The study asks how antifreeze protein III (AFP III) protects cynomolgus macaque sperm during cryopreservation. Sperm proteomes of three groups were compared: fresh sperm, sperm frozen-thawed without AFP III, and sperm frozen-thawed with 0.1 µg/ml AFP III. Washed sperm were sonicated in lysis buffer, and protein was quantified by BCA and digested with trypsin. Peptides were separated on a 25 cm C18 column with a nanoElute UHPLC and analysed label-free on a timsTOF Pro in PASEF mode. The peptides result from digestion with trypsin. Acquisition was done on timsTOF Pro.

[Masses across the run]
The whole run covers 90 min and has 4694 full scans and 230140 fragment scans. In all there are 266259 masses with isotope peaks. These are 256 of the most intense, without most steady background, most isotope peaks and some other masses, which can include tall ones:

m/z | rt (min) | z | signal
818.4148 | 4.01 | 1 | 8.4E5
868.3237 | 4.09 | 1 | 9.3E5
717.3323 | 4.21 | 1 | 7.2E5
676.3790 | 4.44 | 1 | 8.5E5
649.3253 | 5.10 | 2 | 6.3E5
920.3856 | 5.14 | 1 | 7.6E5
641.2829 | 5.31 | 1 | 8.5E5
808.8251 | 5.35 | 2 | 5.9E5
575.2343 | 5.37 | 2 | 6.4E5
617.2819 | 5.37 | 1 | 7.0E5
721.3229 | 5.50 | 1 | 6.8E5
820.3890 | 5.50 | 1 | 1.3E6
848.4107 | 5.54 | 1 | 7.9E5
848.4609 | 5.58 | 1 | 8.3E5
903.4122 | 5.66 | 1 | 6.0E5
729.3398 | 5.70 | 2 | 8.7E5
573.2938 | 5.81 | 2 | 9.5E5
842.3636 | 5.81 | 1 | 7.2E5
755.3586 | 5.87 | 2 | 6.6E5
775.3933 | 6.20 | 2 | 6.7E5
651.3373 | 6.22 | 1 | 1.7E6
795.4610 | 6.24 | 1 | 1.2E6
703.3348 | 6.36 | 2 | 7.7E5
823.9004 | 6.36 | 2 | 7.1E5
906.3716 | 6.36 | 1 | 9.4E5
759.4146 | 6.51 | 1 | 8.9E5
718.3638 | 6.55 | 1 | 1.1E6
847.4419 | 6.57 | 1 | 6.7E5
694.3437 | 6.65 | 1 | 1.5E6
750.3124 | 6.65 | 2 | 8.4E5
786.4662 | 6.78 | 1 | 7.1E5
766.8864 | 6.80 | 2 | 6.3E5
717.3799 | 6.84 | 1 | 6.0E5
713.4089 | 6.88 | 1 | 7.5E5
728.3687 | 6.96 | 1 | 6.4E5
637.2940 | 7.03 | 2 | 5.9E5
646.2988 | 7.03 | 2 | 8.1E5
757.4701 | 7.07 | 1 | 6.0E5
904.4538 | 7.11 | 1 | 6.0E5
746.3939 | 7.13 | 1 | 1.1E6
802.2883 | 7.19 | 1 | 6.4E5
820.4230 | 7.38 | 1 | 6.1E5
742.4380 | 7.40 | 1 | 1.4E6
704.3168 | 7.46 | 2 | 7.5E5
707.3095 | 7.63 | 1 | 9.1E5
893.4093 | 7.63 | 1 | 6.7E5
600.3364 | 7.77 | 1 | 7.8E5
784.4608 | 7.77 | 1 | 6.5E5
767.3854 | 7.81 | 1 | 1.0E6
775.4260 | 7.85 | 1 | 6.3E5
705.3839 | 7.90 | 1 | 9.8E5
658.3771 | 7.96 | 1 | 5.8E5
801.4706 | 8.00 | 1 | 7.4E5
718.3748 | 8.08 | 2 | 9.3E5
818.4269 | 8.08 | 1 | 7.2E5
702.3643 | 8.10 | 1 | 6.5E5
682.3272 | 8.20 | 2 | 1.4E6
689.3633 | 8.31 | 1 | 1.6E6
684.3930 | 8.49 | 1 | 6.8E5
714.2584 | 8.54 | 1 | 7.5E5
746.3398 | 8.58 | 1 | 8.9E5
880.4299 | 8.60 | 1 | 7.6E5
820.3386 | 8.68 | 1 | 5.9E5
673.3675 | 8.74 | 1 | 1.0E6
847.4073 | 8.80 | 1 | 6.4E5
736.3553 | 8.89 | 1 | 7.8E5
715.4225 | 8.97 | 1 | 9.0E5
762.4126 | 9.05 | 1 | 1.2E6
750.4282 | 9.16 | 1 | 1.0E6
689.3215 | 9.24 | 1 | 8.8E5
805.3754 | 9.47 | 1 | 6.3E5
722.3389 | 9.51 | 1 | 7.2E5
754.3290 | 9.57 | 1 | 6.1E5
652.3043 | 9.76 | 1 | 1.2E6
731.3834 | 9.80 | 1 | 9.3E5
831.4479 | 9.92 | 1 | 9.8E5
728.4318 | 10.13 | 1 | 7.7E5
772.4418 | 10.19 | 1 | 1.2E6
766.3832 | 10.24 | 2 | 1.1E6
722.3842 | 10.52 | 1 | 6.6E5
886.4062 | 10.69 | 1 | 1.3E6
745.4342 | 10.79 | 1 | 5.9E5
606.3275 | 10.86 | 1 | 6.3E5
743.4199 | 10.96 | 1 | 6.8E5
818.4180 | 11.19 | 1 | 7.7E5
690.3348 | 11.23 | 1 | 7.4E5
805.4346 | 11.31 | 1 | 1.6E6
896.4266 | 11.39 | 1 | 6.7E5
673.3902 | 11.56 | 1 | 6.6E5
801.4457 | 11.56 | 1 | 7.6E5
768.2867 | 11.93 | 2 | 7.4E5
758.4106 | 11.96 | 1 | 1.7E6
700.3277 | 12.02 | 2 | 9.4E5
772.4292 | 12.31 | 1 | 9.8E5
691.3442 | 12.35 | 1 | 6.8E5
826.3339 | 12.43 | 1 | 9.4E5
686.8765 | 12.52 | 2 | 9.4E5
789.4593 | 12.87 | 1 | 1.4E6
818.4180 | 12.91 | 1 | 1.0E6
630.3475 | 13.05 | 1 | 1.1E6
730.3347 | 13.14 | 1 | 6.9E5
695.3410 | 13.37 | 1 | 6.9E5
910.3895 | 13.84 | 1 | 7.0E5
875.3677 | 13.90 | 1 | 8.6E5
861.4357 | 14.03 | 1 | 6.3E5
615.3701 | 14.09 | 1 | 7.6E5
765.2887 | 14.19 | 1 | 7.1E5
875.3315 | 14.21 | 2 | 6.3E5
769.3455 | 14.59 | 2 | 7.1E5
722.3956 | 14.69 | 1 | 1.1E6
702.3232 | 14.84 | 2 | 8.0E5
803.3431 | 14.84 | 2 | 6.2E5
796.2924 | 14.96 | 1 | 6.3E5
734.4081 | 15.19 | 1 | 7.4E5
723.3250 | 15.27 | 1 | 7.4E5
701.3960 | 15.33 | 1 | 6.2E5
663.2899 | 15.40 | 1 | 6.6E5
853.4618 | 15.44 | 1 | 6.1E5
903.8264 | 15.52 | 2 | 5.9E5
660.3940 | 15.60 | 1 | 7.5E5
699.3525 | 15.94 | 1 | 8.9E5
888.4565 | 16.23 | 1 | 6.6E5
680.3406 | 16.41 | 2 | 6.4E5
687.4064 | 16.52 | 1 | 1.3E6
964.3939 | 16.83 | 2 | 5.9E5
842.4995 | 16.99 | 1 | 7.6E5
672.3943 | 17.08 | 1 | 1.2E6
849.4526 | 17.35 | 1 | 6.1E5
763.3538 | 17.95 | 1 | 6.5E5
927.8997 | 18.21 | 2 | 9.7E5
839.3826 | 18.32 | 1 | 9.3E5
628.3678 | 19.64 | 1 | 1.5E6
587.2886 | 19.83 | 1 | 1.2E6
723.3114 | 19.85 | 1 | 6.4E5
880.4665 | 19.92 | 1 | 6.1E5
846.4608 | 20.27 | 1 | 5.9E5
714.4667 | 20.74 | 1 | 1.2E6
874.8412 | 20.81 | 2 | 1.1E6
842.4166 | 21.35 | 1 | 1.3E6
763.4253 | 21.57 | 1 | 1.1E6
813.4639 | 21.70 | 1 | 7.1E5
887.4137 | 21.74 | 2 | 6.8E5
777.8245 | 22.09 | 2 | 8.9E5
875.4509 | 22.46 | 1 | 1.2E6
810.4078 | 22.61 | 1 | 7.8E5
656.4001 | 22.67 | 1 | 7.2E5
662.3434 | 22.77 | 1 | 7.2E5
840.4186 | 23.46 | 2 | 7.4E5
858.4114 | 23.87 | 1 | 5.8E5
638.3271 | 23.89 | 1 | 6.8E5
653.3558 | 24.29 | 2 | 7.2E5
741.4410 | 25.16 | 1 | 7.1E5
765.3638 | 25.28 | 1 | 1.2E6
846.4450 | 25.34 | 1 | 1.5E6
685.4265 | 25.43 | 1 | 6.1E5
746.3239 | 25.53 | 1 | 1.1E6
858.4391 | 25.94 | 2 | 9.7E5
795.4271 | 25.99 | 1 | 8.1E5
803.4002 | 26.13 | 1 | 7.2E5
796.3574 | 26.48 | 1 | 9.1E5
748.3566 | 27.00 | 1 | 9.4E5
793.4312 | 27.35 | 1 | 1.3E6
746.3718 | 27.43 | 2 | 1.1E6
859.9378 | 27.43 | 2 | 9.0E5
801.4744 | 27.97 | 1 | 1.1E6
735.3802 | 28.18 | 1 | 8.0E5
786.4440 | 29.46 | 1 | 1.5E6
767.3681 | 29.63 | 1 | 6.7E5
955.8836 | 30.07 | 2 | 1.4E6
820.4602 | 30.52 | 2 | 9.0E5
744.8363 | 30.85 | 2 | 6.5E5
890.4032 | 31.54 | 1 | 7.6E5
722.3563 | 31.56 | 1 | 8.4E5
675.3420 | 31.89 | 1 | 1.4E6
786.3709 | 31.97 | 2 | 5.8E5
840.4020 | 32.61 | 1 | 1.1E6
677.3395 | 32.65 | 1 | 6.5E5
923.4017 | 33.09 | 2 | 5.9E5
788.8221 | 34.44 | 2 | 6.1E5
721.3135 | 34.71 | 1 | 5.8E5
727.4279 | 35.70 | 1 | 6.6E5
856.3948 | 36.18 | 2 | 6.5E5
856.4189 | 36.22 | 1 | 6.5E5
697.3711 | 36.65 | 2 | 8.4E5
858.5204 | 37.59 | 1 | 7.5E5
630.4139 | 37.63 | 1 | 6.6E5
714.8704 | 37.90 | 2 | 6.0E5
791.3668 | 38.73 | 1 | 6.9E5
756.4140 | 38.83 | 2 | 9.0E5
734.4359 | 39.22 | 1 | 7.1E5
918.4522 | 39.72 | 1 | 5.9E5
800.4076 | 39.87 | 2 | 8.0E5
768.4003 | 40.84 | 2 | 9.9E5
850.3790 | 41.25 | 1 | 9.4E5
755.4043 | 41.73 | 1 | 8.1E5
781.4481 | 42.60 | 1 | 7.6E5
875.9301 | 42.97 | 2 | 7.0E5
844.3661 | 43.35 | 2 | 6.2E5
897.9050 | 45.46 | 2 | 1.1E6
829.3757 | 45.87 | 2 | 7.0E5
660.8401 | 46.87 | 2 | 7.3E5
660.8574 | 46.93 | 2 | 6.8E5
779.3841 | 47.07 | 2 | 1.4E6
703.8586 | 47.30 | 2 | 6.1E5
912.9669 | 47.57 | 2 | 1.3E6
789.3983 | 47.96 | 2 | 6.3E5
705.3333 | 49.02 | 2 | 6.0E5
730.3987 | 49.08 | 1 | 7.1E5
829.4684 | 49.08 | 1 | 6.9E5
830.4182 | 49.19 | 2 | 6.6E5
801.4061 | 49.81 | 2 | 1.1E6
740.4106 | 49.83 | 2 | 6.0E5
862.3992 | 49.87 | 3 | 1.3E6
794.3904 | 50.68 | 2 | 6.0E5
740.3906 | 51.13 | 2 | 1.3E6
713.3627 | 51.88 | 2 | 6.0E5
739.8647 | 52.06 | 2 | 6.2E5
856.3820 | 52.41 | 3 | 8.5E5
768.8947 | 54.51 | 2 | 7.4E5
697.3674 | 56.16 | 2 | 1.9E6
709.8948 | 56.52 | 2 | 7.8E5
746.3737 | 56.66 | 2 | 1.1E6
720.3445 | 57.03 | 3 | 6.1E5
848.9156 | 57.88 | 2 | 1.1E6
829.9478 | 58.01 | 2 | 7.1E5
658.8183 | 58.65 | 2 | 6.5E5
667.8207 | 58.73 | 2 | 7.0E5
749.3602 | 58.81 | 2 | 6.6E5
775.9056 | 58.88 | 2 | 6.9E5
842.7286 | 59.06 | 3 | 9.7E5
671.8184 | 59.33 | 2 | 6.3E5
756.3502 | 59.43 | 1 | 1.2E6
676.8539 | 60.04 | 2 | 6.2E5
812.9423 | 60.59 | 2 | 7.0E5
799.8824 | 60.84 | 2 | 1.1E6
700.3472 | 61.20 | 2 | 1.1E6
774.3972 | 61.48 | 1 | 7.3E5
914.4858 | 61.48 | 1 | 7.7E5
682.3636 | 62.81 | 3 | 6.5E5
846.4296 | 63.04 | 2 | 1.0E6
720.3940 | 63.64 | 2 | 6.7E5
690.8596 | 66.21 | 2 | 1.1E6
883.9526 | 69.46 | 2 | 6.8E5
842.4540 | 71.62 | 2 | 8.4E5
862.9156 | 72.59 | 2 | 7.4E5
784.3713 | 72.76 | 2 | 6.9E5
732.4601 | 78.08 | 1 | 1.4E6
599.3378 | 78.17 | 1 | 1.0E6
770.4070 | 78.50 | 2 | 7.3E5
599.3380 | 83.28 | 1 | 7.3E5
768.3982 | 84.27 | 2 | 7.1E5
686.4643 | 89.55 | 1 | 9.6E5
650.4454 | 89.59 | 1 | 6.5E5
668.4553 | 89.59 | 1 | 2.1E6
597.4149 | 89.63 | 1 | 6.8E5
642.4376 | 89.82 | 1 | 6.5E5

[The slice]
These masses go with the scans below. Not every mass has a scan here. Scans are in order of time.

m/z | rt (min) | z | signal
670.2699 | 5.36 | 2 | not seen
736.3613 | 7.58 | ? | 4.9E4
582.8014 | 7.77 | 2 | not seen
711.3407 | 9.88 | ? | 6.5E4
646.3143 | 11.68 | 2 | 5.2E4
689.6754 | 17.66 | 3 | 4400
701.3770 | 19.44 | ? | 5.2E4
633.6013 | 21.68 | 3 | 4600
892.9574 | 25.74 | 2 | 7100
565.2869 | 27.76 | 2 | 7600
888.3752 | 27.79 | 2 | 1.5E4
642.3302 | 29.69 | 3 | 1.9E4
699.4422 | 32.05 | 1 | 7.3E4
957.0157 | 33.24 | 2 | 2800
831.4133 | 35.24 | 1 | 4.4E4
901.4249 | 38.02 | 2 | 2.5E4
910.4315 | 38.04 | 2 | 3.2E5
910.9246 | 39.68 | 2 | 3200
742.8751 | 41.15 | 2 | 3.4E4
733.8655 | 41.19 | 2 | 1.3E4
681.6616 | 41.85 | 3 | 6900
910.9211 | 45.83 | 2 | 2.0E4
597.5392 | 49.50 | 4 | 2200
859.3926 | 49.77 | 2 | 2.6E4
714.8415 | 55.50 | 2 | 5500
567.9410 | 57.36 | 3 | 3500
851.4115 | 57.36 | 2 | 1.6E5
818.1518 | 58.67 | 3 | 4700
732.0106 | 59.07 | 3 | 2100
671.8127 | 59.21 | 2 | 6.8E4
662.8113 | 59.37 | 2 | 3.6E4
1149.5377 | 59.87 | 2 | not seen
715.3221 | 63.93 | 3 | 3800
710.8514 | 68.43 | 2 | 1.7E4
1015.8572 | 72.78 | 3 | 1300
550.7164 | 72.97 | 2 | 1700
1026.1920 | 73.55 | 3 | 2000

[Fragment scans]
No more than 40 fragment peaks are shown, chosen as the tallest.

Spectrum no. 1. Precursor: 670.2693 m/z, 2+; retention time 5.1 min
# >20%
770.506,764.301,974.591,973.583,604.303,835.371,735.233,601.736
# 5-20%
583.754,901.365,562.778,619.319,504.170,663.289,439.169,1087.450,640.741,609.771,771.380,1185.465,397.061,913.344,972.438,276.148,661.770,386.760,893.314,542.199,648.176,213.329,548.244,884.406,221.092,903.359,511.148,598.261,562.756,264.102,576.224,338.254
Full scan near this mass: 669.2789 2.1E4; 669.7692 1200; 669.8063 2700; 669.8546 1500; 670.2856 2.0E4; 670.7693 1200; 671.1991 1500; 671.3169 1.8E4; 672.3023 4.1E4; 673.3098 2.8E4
Ranked matches:
1. HDWHYC[Carbamidomethyl]EHR (98%)
Interpreted peaks: 439.17 [b3]; 576.22 [b4]; 601.74 [y8^2]; 764.30 [y5]; 901.37 [y6]; 1087.45 [y7]

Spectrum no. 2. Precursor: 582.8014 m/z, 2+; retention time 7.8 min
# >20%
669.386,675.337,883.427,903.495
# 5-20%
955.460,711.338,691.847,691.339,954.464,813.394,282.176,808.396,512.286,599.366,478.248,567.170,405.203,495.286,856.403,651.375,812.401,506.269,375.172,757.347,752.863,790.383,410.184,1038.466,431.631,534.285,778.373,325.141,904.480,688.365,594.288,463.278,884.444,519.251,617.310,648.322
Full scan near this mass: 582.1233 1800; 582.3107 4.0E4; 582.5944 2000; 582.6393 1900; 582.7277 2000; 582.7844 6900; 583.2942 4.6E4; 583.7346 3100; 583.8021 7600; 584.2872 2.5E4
Ranked matches:
1. PIAAHYGGPGPK (99%)
Interpreted peaks: 282.18 [b3]; 512.29 [y6]; 534.29 [y11^2]; 675.34 [y7]; 812.40 [y8]; 883.43 [y9]; 954.46 [y10]

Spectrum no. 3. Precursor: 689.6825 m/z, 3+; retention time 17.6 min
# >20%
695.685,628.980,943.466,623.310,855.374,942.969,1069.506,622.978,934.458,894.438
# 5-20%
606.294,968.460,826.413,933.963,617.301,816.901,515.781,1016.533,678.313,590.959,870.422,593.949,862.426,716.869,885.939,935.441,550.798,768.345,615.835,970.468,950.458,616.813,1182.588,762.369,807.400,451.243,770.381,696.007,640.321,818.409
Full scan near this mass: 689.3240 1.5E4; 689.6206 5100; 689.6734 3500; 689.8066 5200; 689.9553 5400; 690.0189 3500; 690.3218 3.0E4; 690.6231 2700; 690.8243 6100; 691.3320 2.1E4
Ranked matches:
1. S[Dehydrated]LPHENKPLTLSDYQTNK (35%)
Interpreted peaks: 606.29 [internal PHENK]; 628.98 [y16^3]; 640.32 [y11^2]; 768.35 [y6]; 770.38 [b7-18]; 816.90 [y14-18^2]; 855.37 [y7]; 894.44 [y15^2]; 933.96 [y16-18^2]; 934.46 [y16-17^2]; 942.97 [y16^2]; 943.47 [y16^2 iso1]; 968.46 [y8]; 1069.51 [y9]; 1182.59 [y10]

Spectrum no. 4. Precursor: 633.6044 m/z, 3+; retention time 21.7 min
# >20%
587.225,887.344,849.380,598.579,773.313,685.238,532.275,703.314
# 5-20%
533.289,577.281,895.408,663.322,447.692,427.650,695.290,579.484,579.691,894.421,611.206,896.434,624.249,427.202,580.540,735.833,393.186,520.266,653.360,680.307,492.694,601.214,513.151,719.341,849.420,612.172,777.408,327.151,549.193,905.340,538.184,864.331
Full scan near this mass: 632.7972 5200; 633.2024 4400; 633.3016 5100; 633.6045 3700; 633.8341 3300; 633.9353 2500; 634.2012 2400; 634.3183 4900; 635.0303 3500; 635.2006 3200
Ranked matches:
1. AHQ[Ammonia-loss]LVMEGYNWC[Carbamidomethyl]HDR (35%)
Interpreted peaks: 427.20 [y3]; 532.28 [b5]; 587.23 [y4]; 663.32 [b6]; 773.31 [y5]; 849.38 [b8]; 887.34 [y6]

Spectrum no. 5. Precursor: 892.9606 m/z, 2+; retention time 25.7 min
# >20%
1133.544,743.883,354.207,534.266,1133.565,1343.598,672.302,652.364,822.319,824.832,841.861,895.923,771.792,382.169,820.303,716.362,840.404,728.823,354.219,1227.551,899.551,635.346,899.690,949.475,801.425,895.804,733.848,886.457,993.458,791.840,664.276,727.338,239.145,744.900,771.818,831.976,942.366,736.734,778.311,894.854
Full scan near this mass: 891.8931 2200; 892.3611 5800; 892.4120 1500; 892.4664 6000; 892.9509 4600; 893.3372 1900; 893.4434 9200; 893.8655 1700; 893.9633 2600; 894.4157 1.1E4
Ranked matches:
1. ANLPQKPSGGTSIC[Carbamidomethyl]GGLK (60%)
Interpreted peaks: 534.27 [y5]; 635.35 [b6-17]; 716.36 [y7-18]; 743.88 [y15^2]; 949.48 [y10]; 1133.57 [y12]

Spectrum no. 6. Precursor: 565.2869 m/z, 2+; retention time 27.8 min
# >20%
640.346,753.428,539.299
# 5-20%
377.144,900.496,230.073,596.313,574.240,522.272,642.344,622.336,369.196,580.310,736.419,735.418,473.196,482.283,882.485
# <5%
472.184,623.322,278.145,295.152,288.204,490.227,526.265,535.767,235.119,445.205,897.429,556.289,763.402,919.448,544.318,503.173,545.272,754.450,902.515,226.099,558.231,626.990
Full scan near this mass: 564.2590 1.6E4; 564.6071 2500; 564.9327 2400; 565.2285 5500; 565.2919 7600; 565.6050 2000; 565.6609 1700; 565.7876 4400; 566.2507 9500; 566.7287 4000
Ranked matches:
1. DNFLTGLGHR (99%)
Interpreted peaks: 230.07 [b2]; 295.15 [y2-17]; 369.20 [y3]; 377.14 [b3]; 473.20 [b4-17]; 482.28 [y4]; 490.23 [b4]; 522.27 [y5-17]; 539.30 [y5]; 574.24 [b5-17]; 622.34 [y6-18]; 623.32 [y6-17]; 640.35 [y6]; 735.42 [y7-18]; 753.43 [y7]; 882.49 [y8-18]; 900.50 [y8]

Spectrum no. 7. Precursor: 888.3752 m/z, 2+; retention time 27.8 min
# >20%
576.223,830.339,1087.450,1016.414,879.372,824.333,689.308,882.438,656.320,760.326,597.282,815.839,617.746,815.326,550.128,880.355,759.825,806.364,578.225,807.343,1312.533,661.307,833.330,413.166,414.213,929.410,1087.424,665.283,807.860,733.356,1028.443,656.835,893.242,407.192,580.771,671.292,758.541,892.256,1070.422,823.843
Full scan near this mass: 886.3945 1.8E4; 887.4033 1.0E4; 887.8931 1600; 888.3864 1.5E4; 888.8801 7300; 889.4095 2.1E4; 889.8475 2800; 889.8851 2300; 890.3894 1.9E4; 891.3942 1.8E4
Ranked matches:
1. YPN[Deamidated]AELAWC[Carbamidomethyl]QEEHK (60%)
Interpreted peaks: 576.22 [b5]; 597.28 [internal PN[Deamidated]AELA]; 671.29 [b6-18]; 689.31 [b6]; 815.33 [b13^2]; 830.34 [y6]; 879.37 [parent-18^2]; 1016.41 [y7]; 1070.42 [y8-17]; 1087.45 [y8]

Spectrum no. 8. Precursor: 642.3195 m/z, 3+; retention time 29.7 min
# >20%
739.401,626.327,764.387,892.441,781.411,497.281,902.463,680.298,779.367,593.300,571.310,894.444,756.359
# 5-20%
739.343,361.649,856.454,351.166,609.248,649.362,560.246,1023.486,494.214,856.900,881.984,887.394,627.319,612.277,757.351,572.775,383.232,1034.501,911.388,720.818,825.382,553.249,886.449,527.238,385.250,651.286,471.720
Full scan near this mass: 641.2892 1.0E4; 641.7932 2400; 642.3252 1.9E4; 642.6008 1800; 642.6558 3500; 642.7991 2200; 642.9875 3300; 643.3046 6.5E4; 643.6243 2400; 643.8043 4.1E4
Ranked matches:
1. LVAHDIDQMYLENHVK (99%)
Interpreted peaks: 383.23 [y3]; 497.28 [y4]; 572.78 [y9-17^2]; 626.33 [y5]; 649.36 [b6]; 739.40 [y6]; 764.39 [b7]; 856.90 [y14^2]; 892.44 [b8]; 902.46 [y7]; 1023.49 [b9]

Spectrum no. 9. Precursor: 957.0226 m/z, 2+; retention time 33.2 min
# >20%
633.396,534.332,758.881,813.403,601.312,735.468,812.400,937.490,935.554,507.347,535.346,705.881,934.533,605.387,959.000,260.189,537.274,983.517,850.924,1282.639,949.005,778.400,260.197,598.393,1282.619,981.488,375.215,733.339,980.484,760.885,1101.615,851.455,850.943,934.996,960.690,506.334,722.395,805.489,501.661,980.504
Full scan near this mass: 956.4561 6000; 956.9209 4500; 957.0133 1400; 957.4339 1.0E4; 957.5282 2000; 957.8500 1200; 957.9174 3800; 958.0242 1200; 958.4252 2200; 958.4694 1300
Ranked matches:
1. VILAHVTAQPAPNPEDLK (99%)
Interpreted peaks: 260.20 [y2]; 375.22 [y3]; 534.33 [b5]; 601.31 [y5]; 633.40 [b6]; 758.88 [y14^2]; 805.49 [b8]; 812.40 [y7]; 850.94 [y16^2]; 980.50 [y9]; 1101.62 [b11]

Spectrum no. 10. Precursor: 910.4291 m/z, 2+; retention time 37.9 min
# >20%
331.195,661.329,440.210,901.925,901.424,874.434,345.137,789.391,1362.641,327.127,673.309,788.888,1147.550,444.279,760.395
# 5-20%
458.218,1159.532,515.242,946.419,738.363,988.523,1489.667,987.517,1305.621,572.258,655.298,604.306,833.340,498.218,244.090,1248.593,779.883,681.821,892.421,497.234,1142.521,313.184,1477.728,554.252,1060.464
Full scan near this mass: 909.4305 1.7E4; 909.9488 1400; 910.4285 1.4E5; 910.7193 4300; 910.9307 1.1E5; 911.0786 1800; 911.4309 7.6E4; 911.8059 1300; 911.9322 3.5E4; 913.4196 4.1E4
Ranked matches:
1. NETLGGTC[Carbamidomethyl]LNVGC[Carbamidomethyl]IPSK (99%)
Interpreted peaks: 244.09 [b2]; 313.18 [y3-18]; 327.13 [b3-18]; 331.20 [y3]; 345.14 [b3]; 440.21 [b4-18]; 444.28 [y4]; 458.22 [b4]; 497.23 [b5-18]; 498.22 [b5-17]; 515.24 [b5]; 554.25 [b6-18]; 572.26 [b6]; 604.31 [y5]; 655.30 [b7-18]; 661.33 [y6]; 673.31 [b7]; 681.82 [y13^2]; 738.36 [y14^2]; 760.40 [y7]; 779.88 [y15-18^2]; 788.89 [y15^2]; 789.39 [y15^2 iso1]; 833.34 [b8]; 874.43 [y8]; 901.42 [parent-18^2]; 901.93 [parent-17^2]; 946.42 [b9]; 987.52 [y9]; 988.52 [y9 iso1]; 1060.46 [b10]; 1147.55 [y10]; 1159.53 [b11]; 1248.59 [y11]; 1305.62 [y12]; 1362.64 [y13]; 1489.67 [b14]

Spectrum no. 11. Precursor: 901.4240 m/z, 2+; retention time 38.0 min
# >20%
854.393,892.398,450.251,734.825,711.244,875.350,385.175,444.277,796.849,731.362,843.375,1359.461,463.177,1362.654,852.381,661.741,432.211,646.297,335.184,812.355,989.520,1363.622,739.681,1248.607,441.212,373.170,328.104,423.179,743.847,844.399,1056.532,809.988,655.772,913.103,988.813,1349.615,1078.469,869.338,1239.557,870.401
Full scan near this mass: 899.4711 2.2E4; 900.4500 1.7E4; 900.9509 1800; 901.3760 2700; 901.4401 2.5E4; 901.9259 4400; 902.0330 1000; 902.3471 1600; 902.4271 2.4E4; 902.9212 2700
Ranked matches:
1. NET[Dehydrated]LGGTC[Carbamidomethyl]LNVGC[Carbamidomethyl]IPSK (25%)
2. NE[Dehydrated]TLGGTC[Carbamidomethyl]LNVGC[Carbamidomethyl]IPSK (15%)
These differ only in where the modification sits.
Interpreted peaks (top candidate): 423.18 [b4-17]; 444.28 [y4]; 844.40 [y16^2]; 1248.61 [y11]; 1362.65 [y13]

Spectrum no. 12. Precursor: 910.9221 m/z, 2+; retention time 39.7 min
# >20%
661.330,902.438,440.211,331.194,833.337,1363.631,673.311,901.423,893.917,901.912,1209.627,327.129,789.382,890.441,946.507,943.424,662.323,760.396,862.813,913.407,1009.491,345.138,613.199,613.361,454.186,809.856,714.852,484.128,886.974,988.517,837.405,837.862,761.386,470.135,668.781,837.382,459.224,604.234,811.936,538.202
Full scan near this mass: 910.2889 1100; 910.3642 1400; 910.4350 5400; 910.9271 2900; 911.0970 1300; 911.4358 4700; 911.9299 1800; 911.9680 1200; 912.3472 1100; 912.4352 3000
Compared with scan 10, this peptide measures about 0.99 Da heavier. Recurring here: scan 10's b3, b7, b8, y3, y6 and y7. Moved by the same mass, divided by the ion's charge: scan 10's y9 to 988.52, y13 to 1363.63, y15^2 to 789.38.
Ranked matches:
1. NETLGGTC[Carbamidomethyl]LN[Deamidated]VGC[Carbamidomethyl]IPSK (95%)
Interpreted peaks: 327.13 [b3-18]; 331.19 [y3]; 345.14 [b3]; 440.21 [b4-18]; 661.33 [y6]; 673.31 [b7]; 760.40 [y7]; 789.38 [y15^2]; 833.34 [b8]; 901.91 [parent-18^2]; 988.52 [y9]; 1363.63 [y13]

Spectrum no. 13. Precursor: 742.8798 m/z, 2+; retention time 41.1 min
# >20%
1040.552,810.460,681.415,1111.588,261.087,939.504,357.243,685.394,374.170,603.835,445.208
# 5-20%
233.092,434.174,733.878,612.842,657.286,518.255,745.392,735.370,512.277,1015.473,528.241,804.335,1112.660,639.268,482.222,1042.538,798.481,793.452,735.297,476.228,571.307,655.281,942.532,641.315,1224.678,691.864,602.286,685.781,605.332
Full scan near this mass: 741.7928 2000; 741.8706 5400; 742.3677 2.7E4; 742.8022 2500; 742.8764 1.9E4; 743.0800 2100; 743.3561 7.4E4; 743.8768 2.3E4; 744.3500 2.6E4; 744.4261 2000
Ranked matches:
1. MEIATEEPLNPIK (99%)
Interpreted peaks: 233.09 [a2]; 261.09 [b2]; 357.24 [y3]; 374.17 [b3]; 445.21 [b4]; 528.24 [b5-18]; 603.84 [y11-18^2]; 612.84 [y11^2]; 657.29 [b6-18]; 681.42 [y6]; 733.88 [parent-18^2]; 804.34 [b7]; 810.46 [y7]; 939.50 [y8]; 1040.55 [y9]; 1111.59 [y10]; 1224.68 [y11]

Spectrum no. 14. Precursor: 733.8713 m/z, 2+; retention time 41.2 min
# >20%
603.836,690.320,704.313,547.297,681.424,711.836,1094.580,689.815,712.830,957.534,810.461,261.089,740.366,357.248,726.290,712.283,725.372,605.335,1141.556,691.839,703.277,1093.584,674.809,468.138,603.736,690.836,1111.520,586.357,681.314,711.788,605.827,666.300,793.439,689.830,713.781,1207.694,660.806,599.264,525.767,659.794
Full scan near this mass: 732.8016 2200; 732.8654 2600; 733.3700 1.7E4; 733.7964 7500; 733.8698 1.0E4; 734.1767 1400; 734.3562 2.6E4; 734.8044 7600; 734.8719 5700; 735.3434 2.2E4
Ranked matches:
1. MEIAT[Dehydrated]EEPLNPIK (25%)
2. MEIATE[Dehydrated]EPLNPIK (15%)
These differ only in where the modification sits.
Interpreted peaks (top candidate): 261.09 [b2]; 357.25 [y3]; 547.30 [y10^2]; 603.84 [y11^2]; 681.42 [y6]; 725.37 [parent-17^2]; 793.44 [y7-17]; 810.46 [y7]; 1093.58 [y10]

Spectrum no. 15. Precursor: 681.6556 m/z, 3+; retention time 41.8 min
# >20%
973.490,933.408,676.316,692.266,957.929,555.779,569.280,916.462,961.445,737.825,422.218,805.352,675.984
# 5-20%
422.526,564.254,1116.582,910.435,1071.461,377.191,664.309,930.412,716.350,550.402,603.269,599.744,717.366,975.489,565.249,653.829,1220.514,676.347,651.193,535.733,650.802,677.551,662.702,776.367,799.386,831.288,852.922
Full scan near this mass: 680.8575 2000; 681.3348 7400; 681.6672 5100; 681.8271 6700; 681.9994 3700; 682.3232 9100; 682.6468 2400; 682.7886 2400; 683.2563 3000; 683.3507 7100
Ranked matches:
1. KGEMMDLQHGSLFFSTSK (99%)
Interpreted peaks: 422.22 [y4]; 535.73 [b9^2]; 555.78 [y10^2]; 564.25 [b10^2]; 569.28 [y5]; 664.31 [b12^2]; 675.98 [parent-17^3]; 676.35 [y12^2]; 692.27 [b6]; 716.35 [y6]; 737.83 [b13^2]; 799.39 [y14^2]; 805.35 [b7]; 916.46 [y8]; 933.41 [b8]; 957.93 [y17^2]; 973.49 [y9]

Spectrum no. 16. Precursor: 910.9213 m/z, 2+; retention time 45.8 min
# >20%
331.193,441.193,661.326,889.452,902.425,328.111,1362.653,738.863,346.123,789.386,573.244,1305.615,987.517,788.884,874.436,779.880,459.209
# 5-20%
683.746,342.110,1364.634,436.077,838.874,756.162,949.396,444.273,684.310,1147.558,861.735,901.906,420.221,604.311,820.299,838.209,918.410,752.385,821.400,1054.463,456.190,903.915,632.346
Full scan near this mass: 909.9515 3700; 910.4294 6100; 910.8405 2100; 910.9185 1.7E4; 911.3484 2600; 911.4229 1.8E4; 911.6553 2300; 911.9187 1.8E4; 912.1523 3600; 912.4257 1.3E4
Against scan 10, this peptide measures about 0.98 Da heavier. Recurring here: that scan's y5, y6, y8, y9, y10, y12, y13 and y15^2. Moved by the same mass: scan 10's b3 to 346.12, b4 to 459.21, b6 to 573.24.
Ranked matches:
1. N[Deamidated]ETLGGTC[Carbamidomethyl]LNVGC[Carbamidomethyl]IPSK (95%)
Interpreted peaks: 328.11 [b3-18]; 331.19 [y3]; 346.12 [b3]; 441.19 [b4-18]; 444.27 [y4]; 459.21 [b4]; 573.24 [b6]; 604.31 [y5]; 661.33 [y6]; 779.88 [y15-18^2]; 788.88 [y15^2]; 789.39 [y15^2 iso1]; 874.44 [y8]; 901.91 [parent-18^2]; 902.43 [parent-17^2]; 987.52 [y9]; 1147.56 [y10]; 1305.62 [y12]; 1362.65 [y13]

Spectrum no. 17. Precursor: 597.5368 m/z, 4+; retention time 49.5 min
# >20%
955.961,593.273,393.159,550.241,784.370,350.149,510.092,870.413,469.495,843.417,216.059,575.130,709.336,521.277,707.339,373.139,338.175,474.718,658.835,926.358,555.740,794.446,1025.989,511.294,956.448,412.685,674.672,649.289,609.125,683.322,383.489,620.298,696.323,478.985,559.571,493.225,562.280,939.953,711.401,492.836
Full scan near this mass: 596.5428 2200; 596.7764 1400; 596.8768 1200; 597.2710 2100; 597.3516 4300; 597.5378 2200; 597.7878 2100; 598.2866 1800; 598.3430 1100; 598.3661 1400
Ranked matches: no peptide assigned

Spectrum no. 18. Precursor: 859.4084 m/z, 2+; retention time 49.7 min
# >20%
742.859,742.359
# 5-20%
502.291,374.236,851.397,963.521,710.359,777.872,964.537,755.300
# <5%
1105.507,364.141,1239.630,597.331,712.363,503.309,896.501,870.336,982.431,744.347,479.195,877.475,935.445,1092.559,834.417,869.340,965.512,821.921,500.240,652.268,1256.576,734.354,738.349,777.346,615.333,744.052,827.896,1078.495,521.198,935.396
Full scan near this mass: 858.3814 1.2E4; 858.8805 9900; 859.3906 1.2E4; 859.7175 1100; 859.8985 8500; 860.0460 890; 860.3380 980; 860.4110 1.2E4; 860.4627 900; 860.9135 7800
Ranked matches:
1. YAPM[Oxidation]FESNFIQINK (99%)
Interpreted peaks: 374.24 [y3]; 479.20 [b4]; 502.29 [y4]; 710.36 [y12-64^2]; 742.36 [y12^2]; 742.86 [y12^2 iso1]; 755.30 [b6]; 777.87 [y13^2]; 963.52 [y8]; 1092.56 [y9]; 1239.63 [y10]

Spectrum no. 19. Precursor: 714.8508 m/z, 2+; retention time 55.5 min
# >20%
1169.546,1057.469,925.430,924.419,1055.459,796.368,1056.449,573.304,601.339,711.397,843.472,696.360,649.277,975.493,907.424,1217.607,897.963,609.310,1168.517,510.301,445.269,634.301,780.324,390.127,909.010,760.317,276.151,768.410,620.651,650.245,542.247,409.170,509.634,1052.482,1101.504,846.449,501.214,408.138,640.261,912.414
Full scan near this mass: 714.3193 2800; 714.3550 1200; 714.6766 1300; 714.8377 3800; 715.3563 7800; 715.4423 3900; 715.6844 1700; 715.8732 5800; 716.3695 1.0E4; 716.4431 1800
Ranked matches:
1. FLLMQYDELEK (75%)
Interpreted peaks: 276.15 [y2]; 796.37 [y6]; 924.42 [y7]; 925.43 [y7 iso1]; 1055.46 [y8]

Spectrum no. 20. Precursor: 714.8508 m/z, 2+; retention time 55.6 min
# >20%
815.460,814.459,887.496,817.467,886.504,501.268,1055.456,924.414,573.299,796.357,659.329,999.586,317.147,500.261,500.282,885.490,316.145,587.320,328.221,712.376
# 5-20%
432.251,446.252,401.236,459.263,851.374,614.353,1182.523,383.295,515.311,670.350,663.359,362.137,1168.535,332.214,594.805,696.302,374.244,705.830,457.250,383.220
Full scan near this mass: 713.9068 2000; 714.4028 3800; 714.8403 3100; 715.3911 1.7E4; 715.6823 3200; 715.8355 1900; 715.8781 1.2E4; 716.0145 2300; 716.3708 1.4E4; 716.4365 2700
Ranked matches:
1. FLLMQYDELEK (85%)
Interpreted peaks: 317.15 [y5^2]; 374.24 [b3]; 500.26 [y4-18]; 705.83 [parent-18^2]; 796.36 [y6]; 924.41 [y7]; 1055.46 [y8]; 1168.54 [y9]

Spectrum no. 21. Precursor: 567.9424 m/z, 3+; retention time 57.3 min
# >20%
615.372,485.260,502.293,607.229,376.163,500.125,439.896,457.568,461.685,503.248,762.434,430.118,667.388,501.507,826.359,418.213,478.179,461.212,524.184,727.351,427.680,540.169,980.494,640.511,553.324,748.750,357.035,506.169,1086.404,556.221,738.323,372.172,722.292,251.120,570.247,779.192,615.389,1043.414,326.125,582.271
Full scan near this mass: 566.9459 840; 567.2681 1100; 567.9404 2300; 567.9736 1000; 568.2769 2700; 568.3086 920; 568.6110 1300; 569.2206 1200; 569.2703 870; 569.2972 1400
Ranked matches:
1. YAPMFESNFIQINK (60%)
Interpreted peaks: 502.29 [y4]; 615.39 [y5]; 826.36 [b7]

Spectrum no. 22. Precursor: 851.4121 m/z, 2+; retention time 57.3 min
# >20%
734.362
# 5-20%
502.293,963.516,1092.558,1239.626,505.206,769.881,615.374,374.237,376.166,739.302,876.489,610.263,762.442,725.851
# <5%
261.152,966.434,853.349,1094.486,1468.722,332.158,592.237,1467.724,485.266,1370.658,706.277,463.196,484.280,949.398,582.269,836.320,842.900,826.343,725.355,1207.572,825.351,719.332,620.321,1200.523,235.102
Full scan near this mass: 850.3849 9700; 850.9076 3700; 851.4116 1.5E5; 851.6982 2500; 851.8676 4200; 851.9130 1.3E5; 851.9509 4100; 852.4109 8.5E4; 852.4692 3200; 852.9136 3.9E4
Compared with scan 18, the neutral mass is about 15.99 Da lighter. Shared peaks include scan 18's y3, y4, y8, y9 and y10. Shifted by that mass, divided by the ion's charge: that scan's b4 to 463.20, b6 to 739.30, y12^2 to 734.36, y13^2 to 769.88.
Ranked matches:
1. YAPMFESNFIQINK (99%)
Interpreted peaks: 235.10 [b2]; 261.15 [y2]; 332.16 [b3]; 374.24 [y3]; 376.17 [internal PMF]; 463.20 [b4]; 484.28 [y4-18]; 485.27 [y4-17]; 502.29 [y4]; 505.21 [internal PMFE]; 582.27 [a5]; 592.24 [internal PMFES]; 610.26 [b5]; 615.37 [y5]; 620.32 [y10^2]; 706.28 [internal PMFESN]; 725.36 [y12-18^2]; 725.85 [y12-17^2]; 734.36 [y12^2]; 739.30 [b6]; 762.44 [y6]; 769.88 [y13^2]; 826.34 [b7]; 842.90 [parent-17^2]; 876.49 [y7]; 963.52 [y8]; 1092.56 [y9]; 1200.52 [b10]; 1239.63 [y10]; 1370.66 [y11]; 1467.72 [y12]; 1468.72 [y12 iso1]

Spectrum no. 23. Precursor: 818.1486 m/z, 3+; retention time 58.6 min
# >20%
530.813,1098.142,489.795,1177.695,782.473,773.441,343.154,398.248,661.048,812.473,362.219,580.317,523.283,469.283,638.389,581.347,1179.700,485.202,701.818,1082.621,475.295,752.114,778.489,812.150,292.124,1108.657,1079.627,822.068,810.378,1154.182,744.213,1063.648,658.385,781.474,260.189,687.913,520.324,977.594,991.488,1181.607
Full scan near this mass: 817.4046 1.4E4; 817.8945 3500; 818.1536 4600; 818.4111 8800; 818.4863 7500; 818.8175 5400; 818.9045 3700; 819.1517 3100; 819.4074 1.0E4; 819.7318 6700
Ranked matches:
1. AGALRPLVQATVPATPKPPVLDLK (90%)
Interpreted peaks: 398.25 [internal GALR]; 469.28 [b5]; 530.81 [b11-18^2]; 581.35 [y11-17^2]; 638.39 [y12^2]; 687.91 [y13^2]; 778.49 [b8]; 781.47 [y7]; 812.15 [parent-18^3]; 812.47 [parent-17^3]; 977.59 [b10]; 1154.18 [y22-17^2]; 1177.70 [b12]

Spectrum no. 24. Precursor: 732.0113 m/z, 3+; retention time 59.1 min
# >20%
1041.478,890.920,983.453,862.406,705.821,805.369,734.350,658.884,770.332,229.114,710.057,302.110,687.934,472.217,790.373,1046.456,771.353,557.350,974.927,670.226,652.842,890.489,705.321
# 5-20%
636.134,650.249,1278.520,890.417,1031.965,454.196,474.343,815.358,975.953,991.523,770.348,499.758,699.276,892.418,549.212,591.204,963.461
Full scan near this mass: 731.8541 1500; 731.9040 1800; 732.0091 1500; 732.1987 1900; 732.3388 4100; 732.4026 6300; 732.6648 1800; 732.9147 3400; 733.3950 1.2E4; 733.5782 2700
Ranked matches:
1. IDWGLAEFYHPGQEYNVR (75%)
Interpreted peaks: 229.11 [b2]; 454.20 [b4-18]; 472.22 [b4]; 705.32 [y11^2]; 790.37 [y6-18]; 805.37 [y13^2]; 890.42 [y15^2]; 974.93 [y16-17^2]; 983.45 [y16^2]; 1031.97 [y17-18^2]

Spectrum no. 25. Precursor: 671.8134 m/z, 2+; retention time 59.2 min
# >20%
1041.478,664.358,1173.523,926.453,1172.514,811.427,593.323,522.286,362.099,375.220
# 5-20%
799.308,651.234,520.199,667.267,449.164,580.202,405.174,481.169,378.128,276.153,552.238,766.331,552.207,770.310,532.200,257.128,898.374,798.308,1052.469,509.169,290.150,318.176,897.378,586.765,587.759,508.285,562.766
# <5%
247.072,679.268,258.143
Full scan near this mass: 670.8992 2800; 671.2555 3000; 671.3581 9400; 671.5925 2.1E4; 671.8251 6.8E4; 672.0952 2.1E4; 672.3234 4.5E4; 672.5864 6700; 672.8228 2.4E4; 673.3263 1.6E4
Ranked matches:
1. AVMDDFAAFVEK (99%)
Interpreted peaks: 247.07 [internal MD]; 258.14 [y2-18]; 276.15 [y2]; 318.18 [internal AFV]; 362.10 [internal MDD]; 375.22 [y3]; 378.13 [internal DDF]; 405.17 [internal DFAA]; 449.16 [internal DDFA]; 522.29 [y4]; 532.20 [b5]; 586.77 [y10^2]; 593.32 [y5]; 664.36 [y6]; 679.27 [b6]; 811.43 [y7]; 926.45 [y8]; 1041.48 [y9]; 1172.51 [y10]; 1173.52 [y10 iso1]

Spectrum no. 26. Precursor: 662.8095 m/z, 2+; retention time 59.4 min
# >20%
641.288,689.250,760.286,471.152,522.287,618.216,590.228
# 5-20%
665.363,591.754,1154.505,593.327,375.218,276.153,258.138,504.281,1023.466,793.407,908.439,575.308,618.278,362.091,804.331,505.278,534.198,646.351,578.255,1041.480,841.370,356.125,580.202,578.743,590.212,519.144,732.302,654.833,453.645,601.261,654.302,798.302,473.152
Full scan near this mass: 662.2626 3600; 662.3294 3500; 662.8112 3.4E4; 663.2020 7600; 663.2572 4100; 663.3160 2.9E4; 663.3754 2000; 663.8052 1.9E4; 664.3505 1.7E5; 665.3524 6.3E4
Ranked matches:
1. AVMDD[Dehydrated]FAAFVEK (25%)
Interpreted peaks: 258.14 [y2-18]; 276.15 [y2]; 375.22 [y3]; 504.28 [y4-18]; 522.29 [y4]; 575.31 [y5-18]; 593.33 [y5]; 618.28 [y11-18^2]; 646.35 [y6-18]; 654.30 [parent-17^2]; 732.30 [b7]; 793.41 [y7-18]; 908.44 [y8]; 1023.47 [y9]; 1154.51 [y10]

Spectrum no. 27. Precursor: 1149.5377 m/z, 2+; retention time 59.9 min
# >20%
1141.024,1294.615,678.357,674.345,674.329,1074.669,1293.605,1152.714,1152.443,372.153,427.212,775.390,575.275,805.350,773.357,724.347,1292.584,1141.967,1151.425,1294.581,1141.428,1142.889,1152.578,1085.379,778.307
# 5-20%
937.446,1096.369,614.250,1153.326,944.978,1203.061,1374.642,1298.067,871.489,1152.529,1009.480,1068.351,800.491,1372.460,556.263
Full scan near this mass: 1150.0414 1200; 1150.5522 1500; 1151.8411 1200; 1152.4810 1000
Ranked matches:
1. PISEETTTFPTGDFTPEIGMK (60%)
Interpreted peaks: 427.21 [b4]; 556.26 [b5]; 674.35 [y6]; 775.39 [y7]; 1141.02 [parent-17^2]

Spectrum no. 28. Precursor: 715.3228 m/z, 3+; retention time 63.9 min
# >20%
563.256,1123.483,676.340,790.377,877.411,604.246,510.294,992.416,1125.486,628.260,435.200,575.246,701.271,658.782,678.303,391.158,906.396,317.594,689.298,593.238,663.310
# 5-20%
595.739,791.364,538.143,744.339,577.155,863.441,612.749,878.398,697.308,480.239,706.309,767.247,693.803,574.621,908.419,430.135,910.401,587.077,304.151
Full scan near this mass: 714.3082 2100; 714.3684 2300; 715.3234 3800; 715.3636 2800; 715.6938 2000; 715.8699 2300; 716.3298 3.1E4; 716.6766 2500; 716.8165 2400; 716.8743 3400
Ranked matches:
1. AMLTTFNEIDMSNIQEMR (90%)
Interpreted peaks: 391.16 [internal FNE]; 435.20 [y3]; 563.26 [y4]; 676.34 [y5]; 790.38 [y6]; 877.41 [y7]; 906.40 [y15-17^2]; 908.42 [b8]; 1123.48 [y9]

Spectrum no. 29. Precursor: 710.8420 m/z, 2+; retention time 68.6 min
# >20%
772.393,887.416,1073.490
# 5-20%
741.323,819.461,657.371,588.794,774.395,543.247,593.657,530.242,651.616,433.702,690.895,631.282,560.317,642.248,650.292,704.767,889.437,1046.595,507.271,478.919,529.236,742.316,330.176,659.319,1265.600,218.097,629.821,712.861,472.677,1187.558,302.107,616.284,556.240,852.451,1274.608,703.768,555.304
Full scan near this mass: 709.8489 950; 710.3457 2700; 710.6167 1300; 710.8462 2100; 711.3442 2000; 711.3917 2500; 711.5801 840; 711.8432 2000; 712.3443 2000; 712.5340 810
Ranked matches:
1. FSLWDPDQVWK (99%)
Interpreted peaks: 330.18 [b3-18]; 529.24 [internal DQVW]; 560.32 [y4]; 631.28 [b5-18]; 772.39 [y6]; 887.42 [y7]; 1073.49 [y8]; 1274.61 [b10]

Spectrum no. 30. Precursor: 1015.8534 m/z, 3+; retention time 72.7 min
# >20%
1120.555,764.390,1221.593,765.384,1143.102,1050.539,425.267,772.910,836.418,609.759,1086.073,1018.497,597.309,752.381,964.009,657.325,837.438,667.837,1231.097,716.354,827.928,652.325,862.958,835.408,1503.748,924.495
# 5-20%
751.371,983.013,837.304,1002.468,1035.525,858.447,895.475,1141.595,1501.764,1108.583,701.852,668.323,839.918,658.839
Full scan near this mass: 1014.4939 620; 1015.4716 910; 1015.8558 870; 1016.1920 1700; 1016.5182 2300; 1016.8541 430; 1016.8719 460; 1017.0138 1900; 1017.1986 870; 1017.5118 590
Ranked matches:
1. TTGLVLGSGHGTSYVAPILTGDLAPLDTYR (60%)
Interpreted peaks: 657.33 [b14-18^2]; 658.84 [y12-18^2]; 667.84 [y12^2]; 751.37 [b16^2]; 764.39 [y6]; 772.91 [y14^2]; 835.41 [y7]; 983.01 [y18^2]; 1120.56 [y10]; 1141.60 [b24^2]; 1221.59 [y11]; 1231.10 [y24^2]; 1501.76 [b16]

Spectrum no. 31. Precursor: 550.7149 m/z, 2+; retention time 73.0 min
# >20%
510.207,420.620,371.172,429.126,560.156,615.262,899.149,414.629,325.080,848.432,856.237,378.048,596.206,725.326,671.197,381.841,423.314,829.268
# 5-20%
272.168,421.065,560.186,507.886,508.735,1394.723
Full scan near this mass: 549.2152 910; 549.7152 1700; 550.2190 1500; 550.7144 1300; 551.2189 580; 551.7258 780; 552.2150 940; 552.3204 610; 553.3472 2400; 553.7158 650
Ranked matches: unidentified

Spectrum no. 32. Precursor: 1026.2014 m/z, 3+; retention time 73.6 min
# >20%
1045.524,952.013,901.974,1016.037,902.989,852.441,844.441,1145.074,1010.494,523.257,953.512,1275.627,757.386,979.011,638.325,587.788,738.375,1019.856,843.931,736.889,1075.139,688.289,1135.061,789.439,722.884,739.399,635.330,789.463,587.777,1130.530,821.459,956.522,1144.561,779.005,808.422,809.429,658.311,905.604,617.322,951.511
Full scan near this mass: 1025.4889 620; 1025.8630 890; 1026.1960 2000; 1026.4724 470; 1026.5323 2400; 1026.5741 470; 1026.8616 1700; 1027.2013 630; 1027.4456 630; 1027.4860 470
Ranked matches:
1. GLVVMSTDLEEVVSSILNVKIPEMWMR with an M+1 precursor (55%)
Interpreted peaks: 843.93 [y14-17^2]; 852.44 [y14^2]; 901.97 [y15^2]; 951.51 [y16^2]; 952.01 [y16^2 iso1]; 1016.04 [y17^2]; 1019.86 [parent-18^3]; 1045.52 [b10]

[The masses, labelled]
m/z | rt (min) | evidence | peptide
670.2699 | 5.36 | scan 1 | HDWHYC[Carbamidomethyl]EHR
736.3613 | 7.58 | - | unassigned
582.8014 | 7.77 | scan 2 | PIAAHYGGPGPK
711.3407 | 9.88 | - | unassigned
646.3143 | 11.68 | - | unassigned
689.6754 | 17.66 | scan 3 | S[Dehydrated]LPHENKPLTLSDYQTNK (only a guess)
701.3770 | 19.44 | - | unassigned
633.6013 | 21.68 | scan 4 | AHQ[Ammonia-loss]LVMEGYNWC[Carbamidomethyl]HDR (only a guess)
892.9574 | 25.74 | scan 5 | ANLPQKPSGGTSIC[Carbamidomethyl]GGLK (uncertain)
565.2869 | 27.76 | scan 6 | DNFLTGLGHR
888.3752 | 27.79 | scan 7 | YPN[Deamidated]AELAWC[Carbamidomethyl]QEEHK (uncertain)
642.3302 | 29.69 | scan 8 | LVAHDIDQMYLENHVK
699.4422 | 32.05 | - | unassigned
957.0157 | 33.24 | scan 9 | VILAHVTAQPAPNPEDLK
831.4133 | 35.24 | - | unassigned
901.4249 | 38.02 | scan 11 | NET[Dehydrated]LGGTC[Carbamidomethyl]LNVGC[Carbamidomethyl]IPSK (only a guess)
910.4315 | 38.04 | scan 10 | NETLGGTC[Carbamidomethyl]LNVGC[Carbamidomethyl]IPSK
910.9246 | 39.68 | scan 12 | NETLGGTC[Carbamidomethyl]LN[Deamidated]VGC[Carbamidomethyl]IPSK
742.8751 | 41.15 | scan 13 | MEIATEEPLNPIK
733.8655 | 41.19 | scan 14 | MEIAT[Dehydrated]EEPLNPIK (only a guess)
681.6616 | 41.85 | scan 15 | KGEMMDLQHGSLFFSTSK
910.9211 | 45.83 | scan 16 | N[Deamidated]ETLGGTC[Carbamidomethyl]LNVGC[Carbamidomethyl]IPSK
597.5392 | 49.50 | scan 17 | unassigned
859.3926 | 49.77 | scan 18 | YAPM[Oxidation]FESNFIQINK
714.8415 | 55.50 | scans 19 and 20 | FLLMQYDELEK
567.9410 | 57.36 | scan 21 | YAPMFESNFIQINK (uncertain)
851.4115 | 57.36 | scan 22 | YAPMFESNFIQINK
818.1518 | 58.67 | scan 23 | AGALRPLVQATVPATPKPPVLDLK
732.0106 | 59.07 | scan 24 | IDWGLAEFYHPGQEYNVR (uncertain)
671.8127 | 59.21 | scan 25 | AVMDDFAAFVEK
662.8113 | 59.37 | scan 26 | AVMDD[Dehydrated]FAAFVEK (only a guess)
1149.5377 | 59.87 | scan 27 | PISEETTTFPTGDFTPEIGMK (uncertain)
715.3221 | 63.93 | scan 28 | AMLTTFNEIDMSNIQEMR
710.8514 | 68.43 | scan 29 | FSLWDPDQVWK
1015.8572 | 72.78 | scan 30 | TTGLVLGSGHGTSYVAPILTGDLAPLDTYR (uncertain)
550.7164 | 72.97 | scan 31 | unassigned
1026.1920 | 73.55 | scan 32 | GLVVMSTDLEEVVSSILNVKIPEMWMR with an M+1 precursor (uncertain)